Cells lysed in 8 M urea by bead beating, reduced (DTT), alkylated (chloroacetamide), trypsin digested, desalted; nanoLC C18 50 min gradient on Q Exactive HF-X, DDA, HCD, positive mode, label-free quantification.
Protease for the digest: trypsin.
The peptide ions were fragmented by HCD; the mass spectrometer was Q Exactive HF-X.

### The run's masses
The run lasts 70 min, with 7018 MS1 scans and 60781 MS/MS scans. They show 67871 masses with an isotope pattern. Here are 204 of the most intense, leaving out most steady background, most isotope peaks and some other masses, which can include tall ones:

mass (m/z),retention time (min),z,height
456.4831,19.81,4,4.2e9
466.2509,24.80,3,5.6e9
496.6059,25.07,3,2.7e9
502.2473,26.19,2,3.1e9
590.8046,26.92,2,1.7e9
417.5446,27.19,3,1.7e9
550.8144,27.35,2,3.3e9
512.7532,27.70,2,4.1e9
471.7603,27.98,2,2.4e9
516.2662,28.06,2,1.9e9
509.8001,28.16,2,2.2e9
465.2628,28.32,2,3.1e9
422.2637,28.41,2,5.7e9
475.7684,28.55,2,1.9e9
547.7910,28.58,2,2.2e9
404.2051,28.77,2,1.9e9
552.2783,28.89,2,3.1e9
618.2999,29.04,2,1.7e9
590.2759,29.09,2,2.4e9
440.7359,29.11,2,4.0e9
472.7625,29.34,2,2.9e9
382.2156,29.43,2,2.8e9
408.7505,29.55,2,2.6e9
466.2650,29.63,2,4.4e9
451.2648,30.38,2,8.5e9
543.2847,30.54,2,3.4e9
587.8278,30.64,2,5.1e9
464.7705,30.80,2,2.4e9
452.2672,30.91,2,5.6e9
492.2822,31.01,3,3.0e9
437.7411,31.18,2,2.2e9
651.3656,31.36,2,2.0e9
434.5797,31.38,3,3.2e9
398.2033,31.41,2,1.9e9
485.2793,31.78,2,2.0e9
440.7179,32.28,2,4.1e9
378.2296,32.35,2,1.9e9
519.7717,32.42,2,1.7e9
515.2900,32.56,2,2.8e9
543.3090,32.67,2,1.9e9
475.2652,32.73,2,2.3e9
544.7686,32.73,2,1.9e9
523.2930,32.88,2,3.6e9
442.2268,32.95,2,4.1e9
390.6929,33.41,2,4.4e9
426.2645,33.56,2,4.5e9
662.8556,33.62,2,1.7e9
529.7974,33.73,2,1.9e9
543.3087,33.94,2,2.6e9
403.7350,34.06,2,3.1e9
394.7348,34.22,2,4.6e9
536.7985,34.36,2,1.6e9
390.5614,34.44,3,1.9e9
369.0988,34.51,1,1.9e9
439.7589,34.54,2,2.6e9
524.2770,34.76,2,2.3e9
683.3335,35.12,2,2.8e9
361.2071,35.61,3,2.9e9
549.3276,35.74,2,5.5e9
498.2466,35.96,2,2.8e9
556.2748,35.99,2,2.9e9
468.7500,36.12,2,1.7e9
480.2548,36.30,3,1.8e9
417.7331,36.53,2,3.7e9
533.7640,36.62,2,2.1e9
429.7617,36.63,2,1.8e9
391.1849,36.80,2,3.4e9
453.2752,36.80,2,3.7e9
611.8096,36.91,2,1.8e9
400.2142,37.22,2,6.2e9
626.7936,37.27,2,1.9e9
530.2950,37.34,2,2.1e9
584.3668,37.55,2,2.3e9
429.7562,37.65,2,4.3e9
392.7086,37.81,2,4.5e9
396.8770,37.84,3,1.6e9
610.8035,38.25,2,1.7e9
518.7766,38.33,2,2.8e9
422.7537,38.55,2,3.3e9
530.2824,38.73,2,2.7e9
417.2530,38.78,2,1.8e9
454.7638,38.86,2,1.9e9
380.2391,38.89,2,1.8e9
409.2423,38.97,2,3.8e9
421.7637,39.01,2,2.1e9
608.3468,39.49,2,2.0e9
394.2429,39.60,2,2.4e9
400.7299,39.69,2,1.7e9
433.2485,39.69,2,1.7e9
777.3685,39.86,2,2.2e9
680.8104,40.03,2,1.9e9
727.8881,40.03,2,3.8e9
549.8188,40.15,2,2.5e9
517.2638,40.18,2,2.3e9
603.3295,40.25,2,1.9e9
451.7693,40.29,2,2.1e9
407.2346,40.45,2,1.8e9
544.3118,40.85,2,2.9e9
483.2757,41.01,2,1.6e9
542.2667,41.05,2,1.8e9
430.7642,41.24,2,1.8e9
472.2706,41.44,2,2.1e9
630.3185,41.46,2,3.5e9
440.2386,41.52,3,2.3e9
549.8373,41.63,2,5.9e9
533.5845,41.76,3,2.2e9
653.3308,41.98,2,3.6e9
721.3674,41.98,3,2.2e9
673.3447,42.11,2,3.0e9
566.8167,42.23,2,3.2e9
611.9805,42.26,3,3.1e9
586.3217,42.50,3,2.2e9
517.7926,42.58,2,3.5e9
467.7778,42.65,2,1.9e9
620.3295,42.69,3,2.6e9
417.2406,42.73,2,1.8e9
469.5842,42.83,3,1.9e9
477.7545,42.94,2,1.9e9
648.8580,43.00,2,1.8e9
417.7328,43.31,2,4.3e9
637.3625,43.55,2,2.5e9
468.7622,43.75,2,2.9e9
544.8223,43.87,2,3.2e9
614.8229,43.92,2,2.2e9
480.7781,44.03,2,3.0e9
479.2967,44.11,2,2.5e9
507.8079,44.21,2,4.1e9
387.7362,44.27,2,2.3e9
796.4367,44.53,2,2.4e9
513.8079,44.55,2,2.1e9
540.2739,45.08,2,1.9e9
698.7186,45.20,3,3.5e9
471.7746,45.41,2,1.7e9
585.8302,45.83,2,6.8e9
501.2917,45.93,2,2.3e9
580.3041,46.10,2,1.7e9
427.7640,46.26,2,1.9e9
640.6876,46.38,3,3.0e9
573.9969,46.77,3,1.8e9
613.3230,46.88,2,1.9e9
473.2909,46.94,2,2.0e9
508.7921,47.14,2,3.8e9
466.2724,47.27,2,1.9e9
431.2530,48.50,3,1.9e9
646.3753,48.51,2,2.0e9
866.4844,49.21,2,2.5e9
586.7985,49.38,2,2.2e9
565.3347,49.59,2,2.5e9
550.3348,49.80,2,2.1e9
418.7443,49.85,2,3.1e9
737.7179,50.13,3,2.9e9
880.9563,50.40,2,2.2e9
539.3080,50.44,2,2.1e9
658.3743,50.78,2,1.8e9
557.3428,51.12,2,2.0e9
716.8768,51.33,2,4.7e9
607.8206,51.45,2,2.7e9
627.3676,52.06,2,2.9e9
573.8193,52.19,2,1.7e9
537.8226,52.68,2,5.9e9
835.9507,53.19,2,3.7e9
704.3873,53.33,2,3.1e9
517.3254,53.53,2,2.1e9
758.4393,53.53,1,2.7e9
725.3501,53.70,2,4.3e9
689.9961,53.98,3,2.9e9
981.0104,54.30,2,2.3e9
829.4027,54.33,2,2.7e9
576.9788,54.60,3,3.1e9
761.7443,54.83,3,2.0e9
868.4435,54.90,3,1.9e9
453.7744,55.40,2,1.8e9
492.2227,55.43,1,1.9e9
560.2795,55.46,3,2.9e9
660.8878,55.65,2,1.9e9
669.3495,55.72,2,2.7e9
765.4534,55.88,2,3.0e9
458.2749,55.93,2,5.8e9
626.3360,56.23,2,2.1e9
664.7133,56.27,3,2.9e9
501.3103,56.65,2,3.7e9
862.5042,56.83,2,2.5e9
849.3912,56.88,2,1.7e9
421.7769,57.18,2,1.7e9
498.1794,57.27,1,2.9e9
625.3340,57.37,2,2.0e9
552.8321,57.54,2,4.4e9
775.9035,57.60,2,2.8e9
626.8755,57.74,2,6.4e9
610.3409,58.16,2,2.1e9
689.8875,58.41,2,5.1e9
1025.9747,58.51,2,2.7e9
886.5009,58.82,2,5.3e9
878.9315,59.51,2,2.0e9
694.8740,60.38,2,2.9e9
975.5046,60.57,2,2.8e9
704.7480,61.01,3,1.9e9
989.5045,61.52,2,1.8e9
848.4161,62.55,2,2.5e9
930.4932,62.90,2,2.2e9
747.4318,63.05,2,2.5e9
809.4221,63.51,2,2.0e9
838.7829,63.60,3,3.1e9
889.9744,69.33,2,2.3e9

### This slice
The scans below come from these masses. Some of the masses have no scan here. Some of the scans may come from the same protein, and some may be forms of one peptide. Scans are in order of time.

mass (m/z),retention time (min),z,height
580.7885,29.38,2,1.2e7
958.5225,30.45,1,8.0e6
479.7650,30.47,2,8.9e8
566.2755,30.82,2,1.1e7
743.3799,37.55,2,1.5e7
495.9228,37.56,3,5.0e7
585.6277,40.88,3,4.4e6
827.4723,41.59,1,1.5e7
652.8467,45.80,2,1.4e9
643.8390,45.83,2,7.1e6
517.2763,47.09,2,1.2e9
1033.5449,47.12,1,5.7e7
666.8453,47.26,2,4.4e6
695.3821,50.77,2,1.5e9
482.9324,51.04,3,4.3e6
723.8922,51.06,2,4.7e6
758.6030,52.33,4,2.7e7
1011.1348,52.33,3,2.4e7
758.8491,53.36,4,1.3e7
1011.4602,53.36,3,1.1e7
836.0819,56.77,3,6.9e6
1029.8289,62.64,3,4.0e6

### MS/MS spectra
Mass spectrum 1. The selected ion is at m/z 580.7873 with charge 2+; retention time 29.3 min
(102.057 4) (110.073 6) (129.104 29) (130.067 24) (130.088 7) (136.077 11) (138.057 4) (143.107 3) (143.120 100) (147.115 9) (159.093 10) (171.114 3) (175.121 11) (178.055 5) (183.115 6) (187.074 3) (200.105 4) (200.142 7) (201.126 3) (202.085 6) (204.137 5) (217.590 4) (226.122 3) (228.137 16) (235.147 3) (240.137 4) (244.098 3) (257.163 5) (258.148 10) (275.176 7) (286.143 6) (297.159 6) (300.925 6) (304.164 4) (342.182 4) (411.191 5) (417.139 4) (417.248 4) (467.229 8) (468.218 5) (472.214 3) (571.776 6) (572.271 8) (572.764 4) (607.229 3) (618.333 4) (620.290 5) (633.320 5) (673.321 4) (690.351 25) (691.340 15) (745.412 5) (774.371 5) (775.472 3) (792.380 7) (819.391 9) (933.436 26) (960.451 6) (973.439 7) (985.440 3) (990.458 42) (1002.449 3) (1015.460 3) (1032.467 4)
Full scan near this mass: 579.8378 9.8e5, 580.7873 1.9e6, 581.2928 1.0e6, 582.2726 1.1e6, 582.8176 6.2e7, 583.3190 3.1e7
Best hit: (+57.02)-IGNEGSEIER
P(correct): 80%
Explained peaks: 175.121 = y1 +R | 304.164 = y2 +E | 417.248 = y3 +I | 633.320 = y5 +SE | 690.351 = y6 +G | 819.391 = y7 +E | 933.436 = y8 +N | 467.229 = y8++ | 990.458 = y9 +G | 171.114 = b1 +(+57.02)-I | 228.137 = b2 +G | 342.182 = b3 +N | 673.321 = y6-NH3 | 973.439 = y9-NH3 | 143.120 = a1 | 200.142 = a2 | 571.776 = precursor-H2O++ | 572.271 = precursor-NH3++ | 187.074 = EG internal | 102.057 = immonium E

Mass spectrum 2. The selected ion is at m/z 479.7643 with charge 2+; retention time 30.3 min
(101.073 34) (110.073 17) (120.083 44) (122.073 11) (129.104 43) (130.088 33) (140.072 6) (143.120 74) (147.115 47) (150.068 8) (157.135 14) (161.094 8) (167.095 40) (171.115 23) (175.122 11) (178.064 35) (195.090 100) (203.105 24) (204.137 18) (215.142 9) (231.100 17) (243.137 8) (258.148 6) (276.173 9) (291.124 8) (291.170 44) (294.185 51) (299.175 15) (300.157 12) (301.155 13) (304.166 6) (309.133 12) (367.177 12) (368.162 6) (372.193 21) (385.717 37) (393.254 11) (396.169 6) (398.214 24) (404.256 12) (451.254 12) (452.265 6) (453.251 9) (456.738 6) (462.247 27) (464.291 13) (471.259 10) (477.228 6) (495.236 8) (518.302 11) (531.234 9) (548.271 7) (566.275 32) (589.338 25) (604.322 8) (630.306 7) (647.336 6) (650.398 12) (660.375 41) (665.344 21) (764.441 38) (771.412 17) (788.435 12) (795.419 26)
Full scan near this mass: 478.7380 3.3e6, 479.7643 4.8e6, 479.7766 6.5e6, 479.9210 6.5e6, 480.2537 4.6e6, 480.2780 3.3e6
Best hit: GHNSVAVFK
P(correct): 99%
Explained peaks: 147.115 = y1 +K | 294.185 = y2 +F | 393.254 = y3 +V | 464.291 = y4 +A | 650.398 = y6 +SV | 764.441 = y7 +N | 451.254 = y8++ +H | 195.090 = b2 +GH | 309.133 = b3 +N | 396.169 = b4 +S | 495.236 = b5 +V | 566.275 = b6 +A | 665.344 = b7 +V | 129.104 = y1-H2O | 130.088 = y1-NH3 | 276.173 = y2-H2O | 291.124 = b3-H2O | 477.228 = b5-H2O | 647.336 = b7-H2O | 167.095 = a2 | 258.148 = SVA internal | 301.155 = NSV internal | 372.193 = NSVA internal | 110.073 = immonium H | 120.083 = immonium F

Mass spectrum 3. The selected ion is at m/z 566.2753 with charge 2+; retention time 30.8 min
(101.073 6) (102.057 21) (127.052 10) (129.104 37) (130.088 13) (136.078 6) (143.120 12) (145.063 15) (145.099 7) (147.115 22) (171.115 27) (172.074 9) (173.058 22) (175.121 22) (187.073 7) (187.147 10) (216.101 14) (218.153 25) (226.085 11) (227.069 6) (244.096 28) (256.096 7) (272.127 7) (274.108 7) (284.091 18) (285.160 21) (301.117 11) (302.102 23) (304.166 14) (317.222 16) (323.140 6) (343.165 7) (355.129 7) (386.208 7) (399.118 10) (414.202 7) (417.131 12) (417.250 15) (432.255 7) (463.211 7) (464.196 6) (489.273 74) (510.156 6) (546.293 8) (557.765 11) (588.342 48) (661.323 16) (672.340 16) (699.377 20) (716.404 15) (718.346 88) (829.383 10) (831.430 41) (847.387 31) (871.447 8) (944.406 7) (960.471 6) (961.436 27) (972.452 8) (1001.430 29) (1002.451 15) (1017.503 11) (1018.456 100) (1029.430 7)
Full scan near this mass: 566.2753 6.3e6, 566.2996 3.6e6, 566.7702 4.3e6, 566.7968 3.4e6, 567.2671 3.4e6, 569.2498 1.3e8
Best hit: IGNEGS(+27.99)EIER
P(correct): 90%
Explained peaks: 175.121 = y1 +R | 304.166 = y2 +E | 417.250 = y3 +I | 546.293 = y4 +E | 661.323 = y5 +S(+27.99) | 718.346 = y6 +G | 847.387 = y7 +E | 961.436 = y8 +N | 1018.456 = y9 +G | 171.115 = b2 +IG | 285.160 = b3 +N | 414.202 = b4 +E | 829.383 = y7-H2O | 944.406 = y8-NH3 | 1001.430 = y9-NH3 | 143.120 = a2 | 386.208 = a4 | 557.765 = precursor-NH3++ | 284.091 = EGS(+27.99)-H2O internal | 301.117 = GNE internal | 302.102 = EGS(+27.99) internal | 102.057 = immonium E

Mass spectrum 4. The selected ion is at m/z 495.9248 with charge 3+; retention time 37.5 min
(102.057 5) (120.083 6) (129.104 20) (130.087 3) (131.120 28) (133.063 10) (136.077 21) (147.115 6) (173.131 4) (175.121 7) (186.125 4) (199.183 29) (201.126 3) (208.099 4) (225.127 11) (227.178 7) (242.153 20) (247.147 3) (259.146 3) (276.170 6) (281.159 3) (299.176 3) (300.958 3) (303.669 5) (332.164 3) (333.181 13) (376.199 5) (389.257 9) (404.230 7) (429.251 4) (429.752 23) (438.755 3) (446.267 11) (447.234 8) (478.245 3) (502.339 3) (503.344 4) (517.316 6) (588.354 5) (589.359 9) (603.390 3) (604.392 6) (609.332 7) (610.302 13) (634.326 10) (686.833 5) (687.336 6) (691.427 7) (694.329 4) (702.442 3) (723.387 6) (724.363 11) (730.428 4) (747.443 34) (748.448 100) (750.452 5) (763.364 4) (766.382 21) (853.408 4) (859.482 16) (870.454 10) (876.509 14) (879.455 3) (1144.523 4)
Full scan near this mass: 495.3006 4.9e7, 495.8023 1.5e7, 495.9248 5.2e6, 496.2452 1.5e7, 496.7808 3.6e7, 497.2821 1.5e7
Best hit: LSDDGKFIYASNR
P(correct): 99%
Explained peaks: 175.121 = y1 +R | 376.199 = y3 +SN | 447.234 = y4 +A | 610.302 = y5 +Y | 723.387 = y6 +I | 870.454 = y7 +F | 686.833 = y12++ | 201.126 = b2 +LS | 173.131 = a2 | 120.083 = immonium F | 136.077 = immonium Y | 687.336 = y12++ isotope
Apparently also in the isolation window: IQGSTILTR/2 at m/z 494.80, with 242.153 = b2 | 276.170 = y2 | 299.176 = b3 | 389.257 = y3 | 502.339 = y4 | 603.390 = y5 | 747.443 = y7

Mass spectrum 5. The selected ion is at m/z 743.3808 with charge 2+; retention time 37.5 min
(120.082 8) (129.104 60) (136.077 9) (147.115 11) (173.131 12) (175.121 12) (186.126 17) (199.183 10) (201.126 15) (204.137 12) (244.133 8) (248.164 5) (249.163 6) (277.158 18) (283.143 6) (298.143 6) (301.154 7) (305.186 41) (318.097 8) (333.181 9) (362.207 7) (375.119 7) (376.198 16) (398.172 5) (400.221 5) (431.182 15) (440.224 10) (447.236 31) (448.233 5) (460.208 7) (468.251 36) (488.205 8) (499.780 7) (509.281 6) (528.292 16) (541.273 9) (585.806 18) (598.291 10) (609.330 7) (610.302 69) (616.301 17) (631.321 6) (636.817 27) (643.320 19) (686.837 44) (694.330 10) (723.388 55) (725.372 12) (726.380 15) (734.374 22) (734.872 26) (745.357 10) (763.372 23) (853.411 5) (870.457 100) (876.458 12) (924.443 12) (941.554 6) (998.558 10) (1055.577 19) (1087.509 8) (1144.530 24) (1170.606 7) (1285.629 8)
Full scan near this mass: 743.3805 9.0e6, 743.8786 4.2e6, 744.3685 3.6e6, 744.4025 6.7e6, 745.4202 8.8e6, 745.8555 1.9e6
Same neutral mass as scan 4, in a different charge state and at about the same time. Shared peaks include scan 4's b2, y1, y3, y4, y5, y6, y7 and y12++.
Best hit: LSDDGKFIYASNR
P(correct): 99%
Explained peaks: 175.121 = y1 +R | 376.198 = y3 +SN | 447.236 = y4 +A | 610.302 = y5 +Y | 723.388 = y6 +I | 870.457 = y7 +F | 998.558 = y8 +K | 499.780 = y8++ | 1055.577 = y9 +G | 528.292 = y9++ | 1170.606 = y10 +D | 585.806 = y10++ | 1285.629 = y11 +D | 643.320 = y11++ | 686.837 = y12++ +S | 201.126 = b2 +LS | 431.182 = b4 +DD | 488.205 = b5 +G | 616.301 = b6 +K | 763.372 = b7 +F | 876.458 = b8 +I | 298.143 = b3-H2O | 598.291 = b6-H2O | 745.357 = b7-H2O | 173.131 = a2 | 460.208 = a5 | 734.374 = precursor-H2O++ | 734.872 = precursor-NH3++ | 186.126 = GK internal | 249.163 = IY-CO internal | 277.158 = IY internal | 301.154 = DGK internal | 318.097 = SDD internal | 375.119 = SDDG internal | 120.082 = immonium F | 136.077 = immonium Y

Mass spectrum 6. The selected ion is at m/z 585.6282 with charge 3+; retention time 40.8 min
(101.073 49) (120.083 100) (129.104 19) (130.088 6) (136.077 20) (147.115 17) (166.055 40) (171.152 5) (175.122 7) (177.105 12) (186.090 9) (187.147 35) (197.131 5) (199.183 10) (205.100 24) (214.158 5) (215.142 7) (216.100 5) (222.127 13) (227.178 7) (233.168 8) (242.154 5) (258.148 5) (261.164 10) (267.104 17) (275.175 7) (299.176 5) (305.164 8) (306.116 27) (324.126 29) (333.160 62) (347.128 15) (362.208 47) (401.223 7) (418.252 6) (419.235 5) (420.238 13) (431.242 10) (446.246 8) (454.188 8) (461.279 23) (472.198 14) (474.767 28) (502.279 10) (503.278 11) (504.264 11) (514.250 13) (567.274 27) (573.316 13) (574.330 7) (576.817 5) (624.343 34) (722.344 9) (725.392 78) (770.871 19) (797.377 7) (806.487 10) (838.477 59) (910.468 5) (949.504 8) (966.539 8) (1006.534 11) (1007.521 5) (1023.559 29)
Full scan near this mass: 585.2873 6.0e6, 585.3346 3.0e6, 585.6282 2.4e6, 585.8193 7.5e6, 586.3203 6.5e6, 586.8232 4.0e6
Best hit: TIPSDWTEHNGSAALR
P(correct): 60%
Explained peaks: 175.122 = y1 +R | 574.330 = y6 | 722.344 = y13++ | 770.871 = y14++ +P | 215.142 = b2 +TI | 514.250 = b5 +PSD | 197.131 = b2-H2O | 187.147 = a2

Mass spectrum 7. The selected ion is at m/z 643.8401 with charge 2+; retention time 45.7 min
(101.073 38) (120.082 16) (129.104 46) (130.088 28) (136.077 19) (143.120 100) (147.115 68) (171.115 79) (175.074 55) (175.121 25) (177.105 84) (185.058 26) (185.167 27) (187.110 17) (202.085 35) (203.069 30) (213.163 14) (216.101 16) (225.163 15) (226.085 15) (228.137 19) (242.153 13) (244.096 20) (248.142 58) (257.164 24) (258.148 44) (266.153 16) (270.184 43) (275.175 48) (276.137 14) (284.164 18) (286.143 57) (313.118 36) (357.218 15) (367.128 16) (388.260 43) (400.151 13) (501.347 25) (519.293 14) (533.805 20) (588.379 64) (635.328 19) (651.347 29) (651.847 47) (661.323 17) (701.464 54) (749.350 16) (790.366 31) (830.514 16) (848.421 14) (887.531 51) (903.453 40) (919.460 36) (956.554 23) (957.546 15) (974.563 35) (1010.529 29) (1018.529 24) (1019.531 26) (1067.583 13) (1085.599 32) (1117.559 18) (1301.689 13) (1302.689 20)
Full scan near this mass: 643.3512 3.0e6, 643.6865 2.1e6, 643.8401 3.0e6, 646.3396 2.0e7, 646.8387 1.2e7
Best hit: DSQS(-18.01)GELSLLQK
P(correct): 30%
Runners-up: DS(-18.01)QSGELSLLQK (25%); D(-18.01)SQSGELSLLQK (25%)
Explained peaks, taking the likeliest candidate: 147.115 = y1 +K | 275.175 = y2 +Q | 388.260 = y3 +L | 501.347 = y4 +L | 588.379 = y5 +S | 701.464 = y6 +L | 830.514 = y7 +E | 887.531 = y8 +G | 956.554 = y9 +S(-18.01) | 203.069 = b2 +DS | 400.151 = b4 +QS(-18.01) | 129.104 = y1-H2O | 130.088 = y1-NH3 | 257.164 = y2-H2O | 258.148 = y2-NH3 | 1067.583 = y10-NH3 | 533.805 = y10-H2O++ | 185.058 = b2-H2O | 313.118 = b3-H2O | 175.074 = a2 | 635.328 = precursor-NH3++ | 101.073 = immonium Q

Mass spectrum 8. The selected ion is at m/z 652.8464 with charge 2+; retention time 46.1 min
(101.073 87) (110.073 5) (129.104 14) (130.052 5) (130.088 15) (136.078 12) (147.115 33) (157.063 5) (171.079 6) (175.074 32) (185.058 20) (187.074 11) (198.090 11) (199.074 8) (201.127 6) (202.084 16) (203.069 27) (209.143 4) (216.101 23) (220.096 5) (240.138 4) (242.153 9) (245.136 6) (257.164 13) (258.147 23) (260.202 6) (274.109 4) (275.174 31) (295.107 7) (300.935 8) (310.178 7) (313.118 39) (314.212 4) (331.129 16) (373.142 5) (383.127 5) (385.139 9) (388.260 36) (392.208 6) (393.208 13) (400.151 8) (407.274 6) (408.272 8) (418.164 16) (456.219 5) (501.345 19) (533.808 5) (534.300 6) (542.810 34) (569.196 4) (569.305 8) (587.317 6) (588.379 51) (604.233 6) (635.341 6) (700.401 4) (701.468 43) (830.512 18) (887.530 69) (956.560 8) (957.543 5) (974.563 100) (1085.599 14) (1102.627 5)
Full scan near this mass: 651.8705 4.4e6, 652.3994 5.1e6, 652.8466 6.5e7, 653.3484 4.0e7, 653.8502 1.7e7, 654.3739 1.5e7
Best hit: DSQSGELSLLQK
P(correct): 99%
Explained peaks: 147.115 = y1 +K | 275.174 = y2 +Q | 388.260 = y3 +L | 501.345 = y4 +L | 588.379 = y5 +S | 701.468 = y6 +L | 830.512 = y7 +E | 887.530 = y8 +G | 974.563 = y9 +S | 1102.627 = y10 +Q | 203.069 = b2 +DS | 331.129 = b3 +Q | 418.164 = b4 +S | 604.233 = b6 +GE | 129.104 = y1-H2O | 130.088 = y1-NH3 | 257.164 = y2-H2O | 258.147 = y2-NH3 | 956.560 = y9-H2O | 957.543 = y9-NH3 | 1085.599 = y10-NH3 | 542.810 = y10-H2O++ | 185.058 = b2-H2O | 313.118 = b3-H2O | 400.151 = b4-H2O | 175.074 = a2 | 187.074 = GE internal | 198.090 = SQ-H2O internal | 201.127 = LS internal | 216.101 = SQ internal | 242.153 = LQ internal | 274.109 = SGE internal | 314.212 = LSL internal | 101.073 = immonium Q

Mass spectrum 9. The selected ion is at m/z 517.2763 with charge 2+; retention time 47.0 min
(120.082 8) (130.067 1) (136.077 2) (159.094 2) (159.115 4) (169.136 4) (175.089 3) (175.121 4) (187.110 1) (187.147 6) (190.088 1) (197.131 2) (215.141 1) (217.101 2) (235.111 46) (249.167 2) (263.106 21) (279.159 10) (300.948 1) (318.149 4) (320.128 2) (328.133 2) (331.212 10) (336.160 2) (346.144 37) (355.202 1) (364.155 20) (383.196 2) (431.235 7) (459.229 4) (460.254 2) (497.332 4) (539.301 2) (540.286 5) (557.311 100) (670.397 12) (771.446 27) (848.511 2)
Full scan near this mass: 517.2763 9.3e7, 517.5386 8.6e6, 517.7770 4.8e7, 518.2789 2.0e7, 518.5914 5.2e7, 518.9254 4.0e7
Best hit: DFTIPEGVR
P(correct): 99%
Explained peaks: 175.121 = y1 +R | 331.212 = y3 +GV | 460.254 = y4 +E | 557.311 = y5 +P | 279.159 = y5++ | 670.397 = y6 +I | 771.446 = y7 +T | 263.106 = b2 +DF | 364.155 = b3 +T | 539.301 = y5-H2O | 540.286 = y5-NH3 | 346.144 = b3-H2O | 459.229 = b4-H2O | 235.111 = a2 | 336.160 = a3 | 187.147 = TI-CO internal | 197.131 = TI-H2O internal | 215.141 = TI internal | 383.196 = PEGV internal | 120.082 = immonium F

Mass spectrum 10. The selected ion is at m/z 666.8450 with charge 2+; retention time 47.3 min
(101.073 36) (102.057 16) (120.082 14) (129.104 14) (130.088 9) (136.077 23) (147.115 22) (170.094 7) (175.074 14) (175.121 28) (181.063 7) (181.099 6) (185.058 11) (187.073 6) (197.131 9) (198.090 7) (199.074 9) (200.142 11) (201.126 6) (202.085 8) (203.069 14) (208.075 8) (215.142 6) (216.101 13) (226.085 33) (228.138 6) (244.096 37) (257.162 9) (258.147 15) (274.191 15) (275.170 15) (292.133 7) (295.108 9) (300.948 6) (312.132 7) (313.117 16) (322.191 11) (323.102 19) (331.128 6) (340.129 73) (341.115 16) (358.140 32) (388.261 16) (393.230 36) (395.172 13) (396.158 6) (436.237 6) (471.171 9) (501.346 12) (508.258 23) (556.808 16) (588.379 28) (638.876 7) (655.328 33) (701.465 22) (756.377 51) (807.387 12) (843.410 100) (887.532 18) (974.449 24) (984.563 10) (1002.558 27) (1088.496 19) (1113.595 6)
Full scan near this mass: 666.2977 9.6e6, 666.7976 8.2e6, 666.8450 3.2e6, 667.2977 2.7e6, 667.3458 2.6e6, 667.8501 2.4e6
Compared with scan 8, the neutral mass is about 28.00 Da heavier. Recurring here: scan 8's b2, b3, y1, y3, y4, y5, y6 and y8. Shifted by that mass: that scan's y9 to 1002.558.
Best hit: DSQS(+27.99)GELSLLQK
P(correct): 90%
Explained peaks: 147.115 = y1 +K | 388.261 = y3 +LQ | 501.346 = y4 +L | 588.379 = y5 +S | 701.465 = y6 +L | 887.532 = y8 +GE | 1002.558 = y9 +S(+27.99) | 203.069 = b2 +DS | 331.128 = b3 +Q | 129.104 = y1-H2O | 130.088 = y1-NH3 | 257.162 = y2-H2O | 258.147 = y2-NH3 | 1113.595 = y10-NH3 | 556.808 = y10-H2O++ | 185.058 = b2-H2O | 313.117 = b3-H2O | 175.074 = a2 | 101.073 = immonium Q | 102.057 = immonium E

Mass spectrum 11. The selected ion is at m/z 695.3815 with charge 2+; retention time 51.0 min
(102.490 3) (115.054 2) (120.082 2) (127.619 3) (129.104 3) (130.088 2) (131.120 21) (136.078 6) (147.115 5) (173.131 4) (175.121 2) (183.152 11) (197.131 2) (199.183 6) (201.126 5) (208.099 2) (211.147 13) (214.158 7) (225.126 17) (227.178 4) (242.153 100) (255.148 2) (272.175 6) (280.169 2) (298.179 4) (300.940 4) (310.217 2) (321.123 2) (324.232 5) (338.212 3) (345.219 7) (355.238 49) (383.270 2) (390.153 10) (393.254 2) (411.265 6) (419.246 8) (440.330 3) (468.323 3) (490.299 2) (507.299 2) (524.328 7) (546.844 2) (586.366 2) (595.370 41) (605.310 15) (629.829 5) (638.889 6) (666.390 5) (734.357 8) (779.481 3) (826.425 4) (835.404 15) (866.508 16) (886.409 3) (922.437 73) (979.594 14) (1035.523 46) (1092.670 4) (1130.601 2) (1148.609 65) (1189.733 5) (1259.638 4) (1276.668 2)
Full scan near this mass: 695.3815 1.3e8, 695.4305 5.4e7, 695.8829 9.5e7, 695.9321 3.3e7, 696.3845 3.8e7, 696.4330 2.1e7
Best hit: IQLISTEGEFPR
P(correct): 99%
Explained peaks: 175.121 = y1 +R | 272.175 = y2 +P | 419.246 = y3 +F | 605.310 = y5 +GE | 734.357 = y6 +E | 835.404 = y7 +T | 922.437 = y8 +S | 1035.523 = y9 +I | 1148.609 = y10 +L | 1276.668 = y11 +Q | 242.153 = b2 +IQ | 355.238 = b3 +L | 468.323 = b4 +I | 255.148 = y2-NH3 | 1130.601 = y10-H2O | 1259.638 = y11-NH3 | 629.829 = y11-H2O++ | 225.126 = b2-NH3 | 338.212 = b3-NH3 | 214.158 = a2 | 440.330 = a4 | 199.183 = LI-CO internal | 227.178 = LI internal | 120.082 = immonium F
Apparently also in the isolation window: LSPLLSIYKVEK/2 at m/z 695.43, with 147.115 = y1 | 201.126 = b2 | 298.179 = b3 | 411.265 = b4 | 666.390 = y5 | 779.481 = y6 | 866.508 = y7 | 979.594 = y8 | 1189.733 = y10

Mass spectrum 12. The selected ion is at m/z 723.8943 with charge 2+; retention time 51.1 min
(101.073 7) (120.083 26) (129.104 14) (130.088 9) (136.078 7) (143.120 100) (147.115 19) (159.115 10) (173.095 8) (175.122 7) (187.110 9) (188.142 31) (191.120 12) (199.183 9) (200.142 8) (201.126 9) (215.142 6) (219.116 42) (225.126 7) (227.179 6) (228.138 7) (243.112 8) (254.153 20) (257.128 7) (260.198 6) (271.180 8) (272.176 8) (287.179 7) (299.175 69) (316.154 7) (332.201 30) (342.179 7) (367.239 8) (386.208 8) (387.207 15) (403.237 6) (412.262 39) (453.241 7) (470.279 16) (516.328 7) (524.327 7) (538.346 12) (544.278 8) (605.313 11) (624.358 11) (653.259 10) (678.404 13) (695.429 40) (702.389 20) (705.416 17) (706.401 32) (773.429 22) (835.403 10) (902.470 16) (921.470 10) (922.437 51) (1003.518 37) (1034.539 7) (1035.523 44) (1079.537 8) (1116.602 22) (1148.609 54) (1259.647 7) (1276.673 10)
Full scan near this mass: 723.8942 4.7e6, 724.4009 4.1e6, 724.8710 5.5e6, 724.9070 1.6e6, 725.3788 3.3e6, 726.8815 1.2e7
Compared with scan 11, this peptide measures about 57.03 Da heavier. Recurring here: that scan's y1, y2, y5, y7, y8, y9, y10 and y11. Moved by the same mass: scan 11's b2 to 299.175, b3 to 412.262.
Best hit: (+57.02)-IQLISTEGEFPR
P(correct): 85%
Explained peaks: 175.122 = y1 +R | 272.176 = y2 +P | 605.313 = y5 +GEF | 835.403 = y7 +TE | 922.437 = y8 +S | 1035.523 = y9 +I | 1148.609 = y10 +L | 1276.673 = y11 +Q | 299.175 = b2 +(+57.02)-IQ | 412.262 = b3 +L | 1259.647 = y11-NH3 | 143.120 = a1 | 271.180 = a2 | 101.073 = immonium Q | 120.083 = immonium F

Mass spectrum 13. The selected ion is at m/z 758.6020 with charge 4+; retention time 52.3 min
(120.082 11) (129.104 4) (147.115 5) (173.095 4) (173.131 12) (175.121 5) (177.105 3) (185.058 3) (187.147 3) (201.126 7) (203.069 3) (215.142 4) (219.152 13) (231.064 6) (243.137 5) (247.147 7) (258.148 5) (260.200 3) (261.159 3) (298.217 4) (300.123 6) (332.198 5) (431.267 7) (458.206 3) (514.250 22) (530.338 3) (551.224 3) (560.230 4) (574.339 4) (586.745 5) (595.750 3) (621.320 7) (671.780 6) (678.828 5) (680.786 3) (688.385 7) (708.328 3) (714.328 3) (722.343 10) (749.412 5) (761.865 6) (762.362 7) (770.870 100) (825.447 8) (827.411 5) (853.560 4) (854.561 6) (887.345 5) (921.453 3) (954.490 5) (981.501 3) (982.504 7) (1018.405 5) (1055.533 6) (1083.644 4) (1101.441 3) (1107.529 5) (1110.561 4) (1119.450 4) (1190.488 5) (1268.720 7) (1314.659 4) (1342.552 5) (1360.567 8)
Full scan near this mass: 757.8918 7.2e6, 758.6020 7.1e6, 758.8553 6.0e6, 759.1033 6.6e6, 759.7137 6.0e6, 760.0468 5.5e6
Best hit: DDGSFEHVMTASTIPSDWTEHNGSAALR
P(correct): 99%
Explained peaks: 175.121 = y1 +R | 574.339 = y6 | 688.385 = y7 +N | 825.447 = y8 +H | 954.490 = y9 +E | 1055.533 = y10 +T | 621.320 = y11++ +W | 678.828 = y12++ +D | 722.343 = y13++ +S | 770.870 = y14++ +P | 514.250 = y14+++ | 827.411 = y15++ +I | 921.453 = y17++ +ST | 231.064 = b2 +DD | 1018.405 = b9 | 1119.450 = b10 +T | 560.230 = b10++ | 1190.488 = b11 +A | 595.750 = b11++ | 761.865 = y14-H2O++ | 762.362 = y14-NH3++ | 1101.441 = b10-H2O | 551.224 = b10-H2O++ | 586.745 = b11-H2O++ | 1360.567 = b13-H2O | 680.786 = b13-H2O++ | 203.069 = a2 | 173.095 = TA internal | 187.147 = TI-CO internal | 215.142 = TI internal | 300.123 = PSD internal | 120.082 = immonium F
Apparently also in the isolation window: FVGQDNPILVVANK/2 at m/z 757.43, with 147.115 = y1 | 247.147 = b2 | 261.159 = y2 | 332.198 = y3 | 431.267 = y4 | 530.338 = y5 | 853.560 = y8

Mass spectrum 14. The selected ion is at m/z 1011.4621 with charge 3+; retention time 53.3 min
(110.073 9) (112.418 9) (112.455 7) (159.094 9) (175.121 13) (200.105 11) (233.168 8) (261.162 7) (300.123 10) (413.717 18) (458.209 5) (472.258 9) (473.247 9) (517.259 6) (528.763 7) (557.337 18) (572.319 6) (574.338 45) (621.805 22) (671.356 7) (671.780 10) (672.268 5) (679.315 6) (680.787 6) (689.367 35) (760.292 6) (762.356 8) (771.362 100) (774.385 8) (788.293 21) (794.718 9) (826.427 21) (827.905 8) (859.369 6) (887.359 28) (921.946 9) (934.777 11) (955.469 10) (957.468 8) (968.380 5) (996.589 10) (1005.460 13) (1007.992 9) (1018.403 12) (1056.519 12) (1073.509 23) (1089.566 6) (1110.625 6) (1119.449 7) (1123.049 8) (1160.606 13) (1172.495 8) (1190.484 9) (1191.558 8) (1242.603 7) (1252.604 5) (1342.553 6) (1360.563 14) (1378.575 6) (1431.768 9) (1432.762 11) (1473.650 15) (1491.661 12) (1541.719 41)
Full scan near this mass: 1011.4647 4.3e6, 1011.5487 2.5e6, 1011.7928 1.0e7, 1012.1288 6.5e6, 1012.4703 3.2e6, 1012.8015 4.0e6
Relative to scan 13, the neutral mass is about 0.99 Da heavier. Recurring here: scan 13's b9, b10, b11, y1 and y6. Moved by the same mass, divided by the ion's charge: that scan's y7 to 689.367, y8 to 826.427, y9 to 955.469, y10 to 1056.519, y11++ to 621.805.
Best hit: DDGSFEHVMTASTIPSDWTEHN(+0.98)GSAALR
P(correct): 99%
Explained peaks: 175.121 = y1 +R | 574.338 = y6 | 689.367 = y7 +N(+0.98) | 826.427 = y8 +H | 413.717 = y8++ | 955.469 = y9 +E | 1056.519 = y10 +T | 528.763 = y10++ | 1242.603 = y11 +W | 621.805 = y11++ | 679.315 = y12++ +D | 1541.719 = y14 +PS | 771.362 = y14++ | 827.905 = y15++ +I | 921.946 = y17++ +ST | 957.468 = y18++ +A | 1007.992 = y19++ +T | 1073.509 = y20++ +M | 1123.049 = y21++ +V | 934.777 = y26+++ | 788.293 = b7 | 887.359 = b8 +V | 1018.403 = b9 +M | 1119.449 = b10 +T | 1190.484 = b11 +A | 1378.575 = b13 +ST | 1491.661 = b14 +I | 671.356 = y7-H2O | 762.356 = y14-H2O++ | 1360.563 = b13-H2O | 680.787 = b13-H2O++ | 1473.650 = b14-H2O | 859.369 = a8 | 1005.460 = precursor-H2O+++ | 300.123 = PSD internal | 110.073 = immonium H | 159.094 = immonium W

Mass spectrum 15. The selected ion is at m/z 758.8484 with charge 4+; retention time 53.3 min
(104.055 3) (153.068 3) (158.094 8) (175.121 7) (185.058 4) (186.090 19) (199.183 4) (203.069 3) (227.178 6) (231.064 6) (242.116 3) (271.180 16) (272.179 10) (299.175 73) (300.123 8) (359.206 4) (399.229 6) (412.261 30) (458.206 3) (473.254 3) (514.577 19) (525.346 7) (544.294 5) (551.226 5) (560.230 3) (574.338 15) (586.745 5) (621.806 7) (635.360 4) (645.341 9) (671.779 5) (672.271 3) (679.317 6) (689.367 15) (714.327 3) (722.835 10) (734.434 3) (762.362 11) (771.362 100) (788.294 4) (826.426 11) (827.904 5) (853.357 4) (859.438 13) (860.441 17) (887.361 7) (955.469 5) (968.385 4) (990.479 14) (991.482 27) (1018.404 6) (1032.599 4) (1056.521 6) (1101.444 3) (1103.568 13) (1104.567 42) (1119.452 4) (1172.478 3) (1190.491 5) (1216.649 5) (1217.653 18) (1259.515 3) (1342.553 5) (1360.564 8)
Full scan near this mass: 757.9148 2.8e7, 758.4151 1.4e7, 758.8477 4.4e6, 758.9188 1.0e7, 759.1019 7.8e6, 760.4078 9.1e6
The same neutral mass as scan 14, in a different charge state and at about the same time. Recurring here: that scan's y7, y8, y9, y10, y11++, y12++, y14++ and y15++.
Best hit: DDGSFEHVMTASTIPSDWTEHN(+0.98)GSAALR
P(correct): 99%
Explained peaks: 175.121 = y1 +R | 574.338 = y6 | 689.367 = y7 +N(+0.98) | 826.426 = y8 +H | 955.469 = y9 +E | 1056.521 = y10 +T | 621.806 = y11++ +W | 679.317 = y12++ +D | 722.835 = y13++ +S | 771.362 = y14++ +P | 514.577 = y14+++ | 827.904 = y15++ +I | 231.064 = b2 +DD | 788.294 = b7 | 887.361 = b8 +V | 1018.404 = b9 +M | 1119.452 = b10 +T | 560.230 = b10++ | 1190.491 = b11 +A | 158.094 = y1-NH3 | 271.180 = y2-NH3 | 714.327 = y13-NH3++ | 762.362 = y14-H2O++ | 1101.444 = b10-H2O | 551.226 = b10-H2O++ | 1172.478 = b11-H2O | 586.745 = b11-H2O++ | 1259.515 = b12-H2O | 1360.564 = b13-H2O | 203.069 = a2 | 300.123 = PSD internal | 399.229 = STIP internal | 104.055 = immonium M

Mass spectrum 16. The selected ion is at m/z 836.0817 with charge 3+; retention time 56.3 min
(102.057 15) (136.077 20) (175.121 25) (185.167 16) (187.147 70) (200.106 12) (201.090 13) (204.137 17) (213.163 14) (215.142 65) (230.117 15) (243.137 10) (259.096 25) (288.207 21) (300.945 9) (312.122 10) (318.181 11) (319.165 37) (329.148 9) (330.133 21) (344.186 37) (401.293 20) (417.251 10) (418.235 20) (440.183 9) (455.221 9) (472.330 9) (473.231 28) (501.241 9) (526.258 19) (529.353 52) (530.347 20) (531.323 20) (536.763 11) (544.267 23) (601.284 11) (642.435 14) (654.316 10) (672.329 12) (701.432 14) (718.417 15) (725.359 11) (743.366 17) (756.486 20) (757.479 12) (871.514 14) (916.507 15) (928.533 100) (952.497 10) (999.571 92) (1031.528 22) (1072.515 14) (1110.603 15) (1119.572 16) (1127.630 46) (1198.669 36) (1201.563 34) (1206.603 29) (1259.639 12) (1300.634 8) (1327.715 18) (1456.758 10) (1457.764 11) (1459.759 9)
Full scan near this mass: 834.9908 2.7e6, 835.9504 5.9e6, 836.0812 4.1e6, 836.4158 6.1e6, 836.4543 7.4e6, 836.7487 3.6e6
Best hit: no reliable match

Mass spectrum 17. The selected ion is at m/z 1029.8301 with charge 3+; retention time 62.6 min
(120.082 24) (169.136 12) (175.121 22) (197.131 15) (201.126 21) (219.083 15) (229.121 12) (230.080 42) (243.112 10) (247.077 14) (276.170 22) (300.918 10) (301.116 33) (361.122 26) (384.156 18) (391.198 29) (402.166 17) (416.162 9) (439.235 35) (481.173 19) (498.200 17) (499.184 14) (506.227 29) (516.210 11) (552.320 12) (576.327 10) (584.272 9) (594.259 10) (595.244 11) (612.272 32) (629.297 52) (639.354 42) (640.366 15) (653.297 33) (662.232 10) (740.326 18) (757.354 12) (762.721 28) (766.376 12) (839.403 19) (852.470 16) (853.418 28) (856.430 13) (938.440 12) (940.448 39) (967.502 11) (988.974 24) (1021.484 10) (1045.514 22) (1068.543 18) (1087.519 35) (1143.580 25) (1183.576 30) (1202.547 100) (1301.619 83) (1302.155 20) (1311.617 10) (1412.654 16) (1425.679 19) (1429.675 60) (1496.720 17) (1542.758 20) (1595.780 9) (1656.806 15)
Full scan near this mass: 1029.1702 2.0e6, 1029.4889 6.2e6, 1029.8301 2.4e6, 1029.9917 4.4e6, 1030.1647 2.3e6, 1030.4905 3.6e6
Best hit: DMNWDINQNFLVVANQDTDNVSLYTR with an M+2 precursor
P(correct): 85%
Runners-up: DMNWDIN(+0.98)QNFLVVANQDTDNVSLYTR with an M+1 precursor (5%); DMNWDINQN(+0.98)FLVVANQDTDNVSLYTR with an M+1 precursor (5%)
Explained peaks, taking the likeliest candidate: 175.121 = y1 +R | 276.170 = y2 +T | 439.235 = y3 +Y | 552.320 = y4 +L | 639.354 = y5 +S | 852.470 = y7 +NV | 967.502 = y8 +D | 1068.543 = y9 +T | 1183.576 = y10 +D | 1425.679 = y12 +NQ | 1496.720 = y13 +A | 1595.780 = y14 +V | 247.077 = b2 +DM | 361.122 = b3 +N | 662.232 = b5 +WD | 219.083 = a2 | 416.162 = NWD internal | 120.082 = immonium F

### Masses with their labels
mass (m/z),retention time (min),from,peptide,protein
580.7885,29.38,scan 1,(+57.02)-IGNEGSEIER (uncertain),"Lactonase family protein (A0AB35FXC4), if the peptide is right"
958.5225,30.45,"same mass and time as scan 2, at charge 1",GHNSVAVFK,Lactonase family protein (A0AB35FXC4)
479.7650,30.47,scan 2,GHNSVAVFK,Lactonase family protein (A0AB35FXC4)
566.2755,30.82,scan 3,IGNEGS(+27.99)EIER,Lactonase family protein (A0AB35FXC4)
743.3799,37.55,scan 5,LSDDGKFIYASNR,Lactonase family protein (A0AB35FXC4)
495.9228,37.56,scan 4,LSDDGKFIYASNR,Lactonase family protein (A0AB35FXC4)
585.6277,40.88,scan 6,TIPSDWTEHNGSAALR (uncertain),"Lactonase family protein (A0AB35FXC4), if the peptide is right"
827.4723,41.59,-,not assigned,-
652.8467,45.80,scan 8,DSQSGELSLLQK,Lactonase family protein (A0AB35FXC4)
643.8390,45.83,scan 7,DSQS(-18.01)GELSLLQK (site uncertain),Lactonase family protein (A0AB35FXC4)
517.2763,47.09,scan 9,DFTIPEGVR,Lactonase family protein (A0AB35FXC4)
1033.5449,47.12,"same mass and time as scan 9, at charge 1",DFTIPEGVR,Lactonase family protein (A0AB35FXC4)
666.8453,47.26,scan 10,DSQS(+27.99)GELSLLQK,Lactonase family protein (A0AB35FXC4)
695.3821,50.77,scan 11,IQLISTEGEFPR,Lactonase family protein (A0AB35FXC4)
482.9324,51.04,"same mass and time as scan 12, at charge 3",(+57.02)-IQLISTEGEFPR,Lactonase family protein (A0AB35FXC4)
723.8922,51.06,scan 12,(+57.02)-IQLISTEGEFPR,Lactonase family protein (A0AB35FXC4)
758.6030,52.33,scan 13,DDGSFEHVMTASTIPSDWTEHNGSAALR,Lactonase family protein (A0AB35FXC4)
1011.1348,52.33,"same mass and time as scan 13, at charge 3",DDGSFEHVMTASTIPSDWTEHNGSAALR,Lactonase family protein (A0AB35FXC4)
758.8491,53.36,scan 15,DDGSFEHVMTASTIPSDWTEHN(+0.98)GSAALR,Lactonase family protein (A0AB35FXC4)
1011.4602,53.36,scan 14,DDGSFEHVMTASTIPSDWTEHN(+0.98)GSAALR,Lactonase family protein (A0AB35FXC4)
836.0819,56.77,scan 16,not assigned,-
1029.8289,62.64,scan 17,DMNWDINQNFLVVANQDTDNVSLYTR with an M+2 precursor,Lactonase family protein (A0AB35FXC4)

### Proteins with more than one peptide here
- Scans 2, 3, 4, 5, 7, 8, 9, 10, 11, 12, 13, 14, 15 and 17: 8 peptides of Lactonase family protein (KII88_00795, A0AB35FXC4). These scans cover residues 220-338 of its 343 residues. Scans 1 and 6 may belong here too.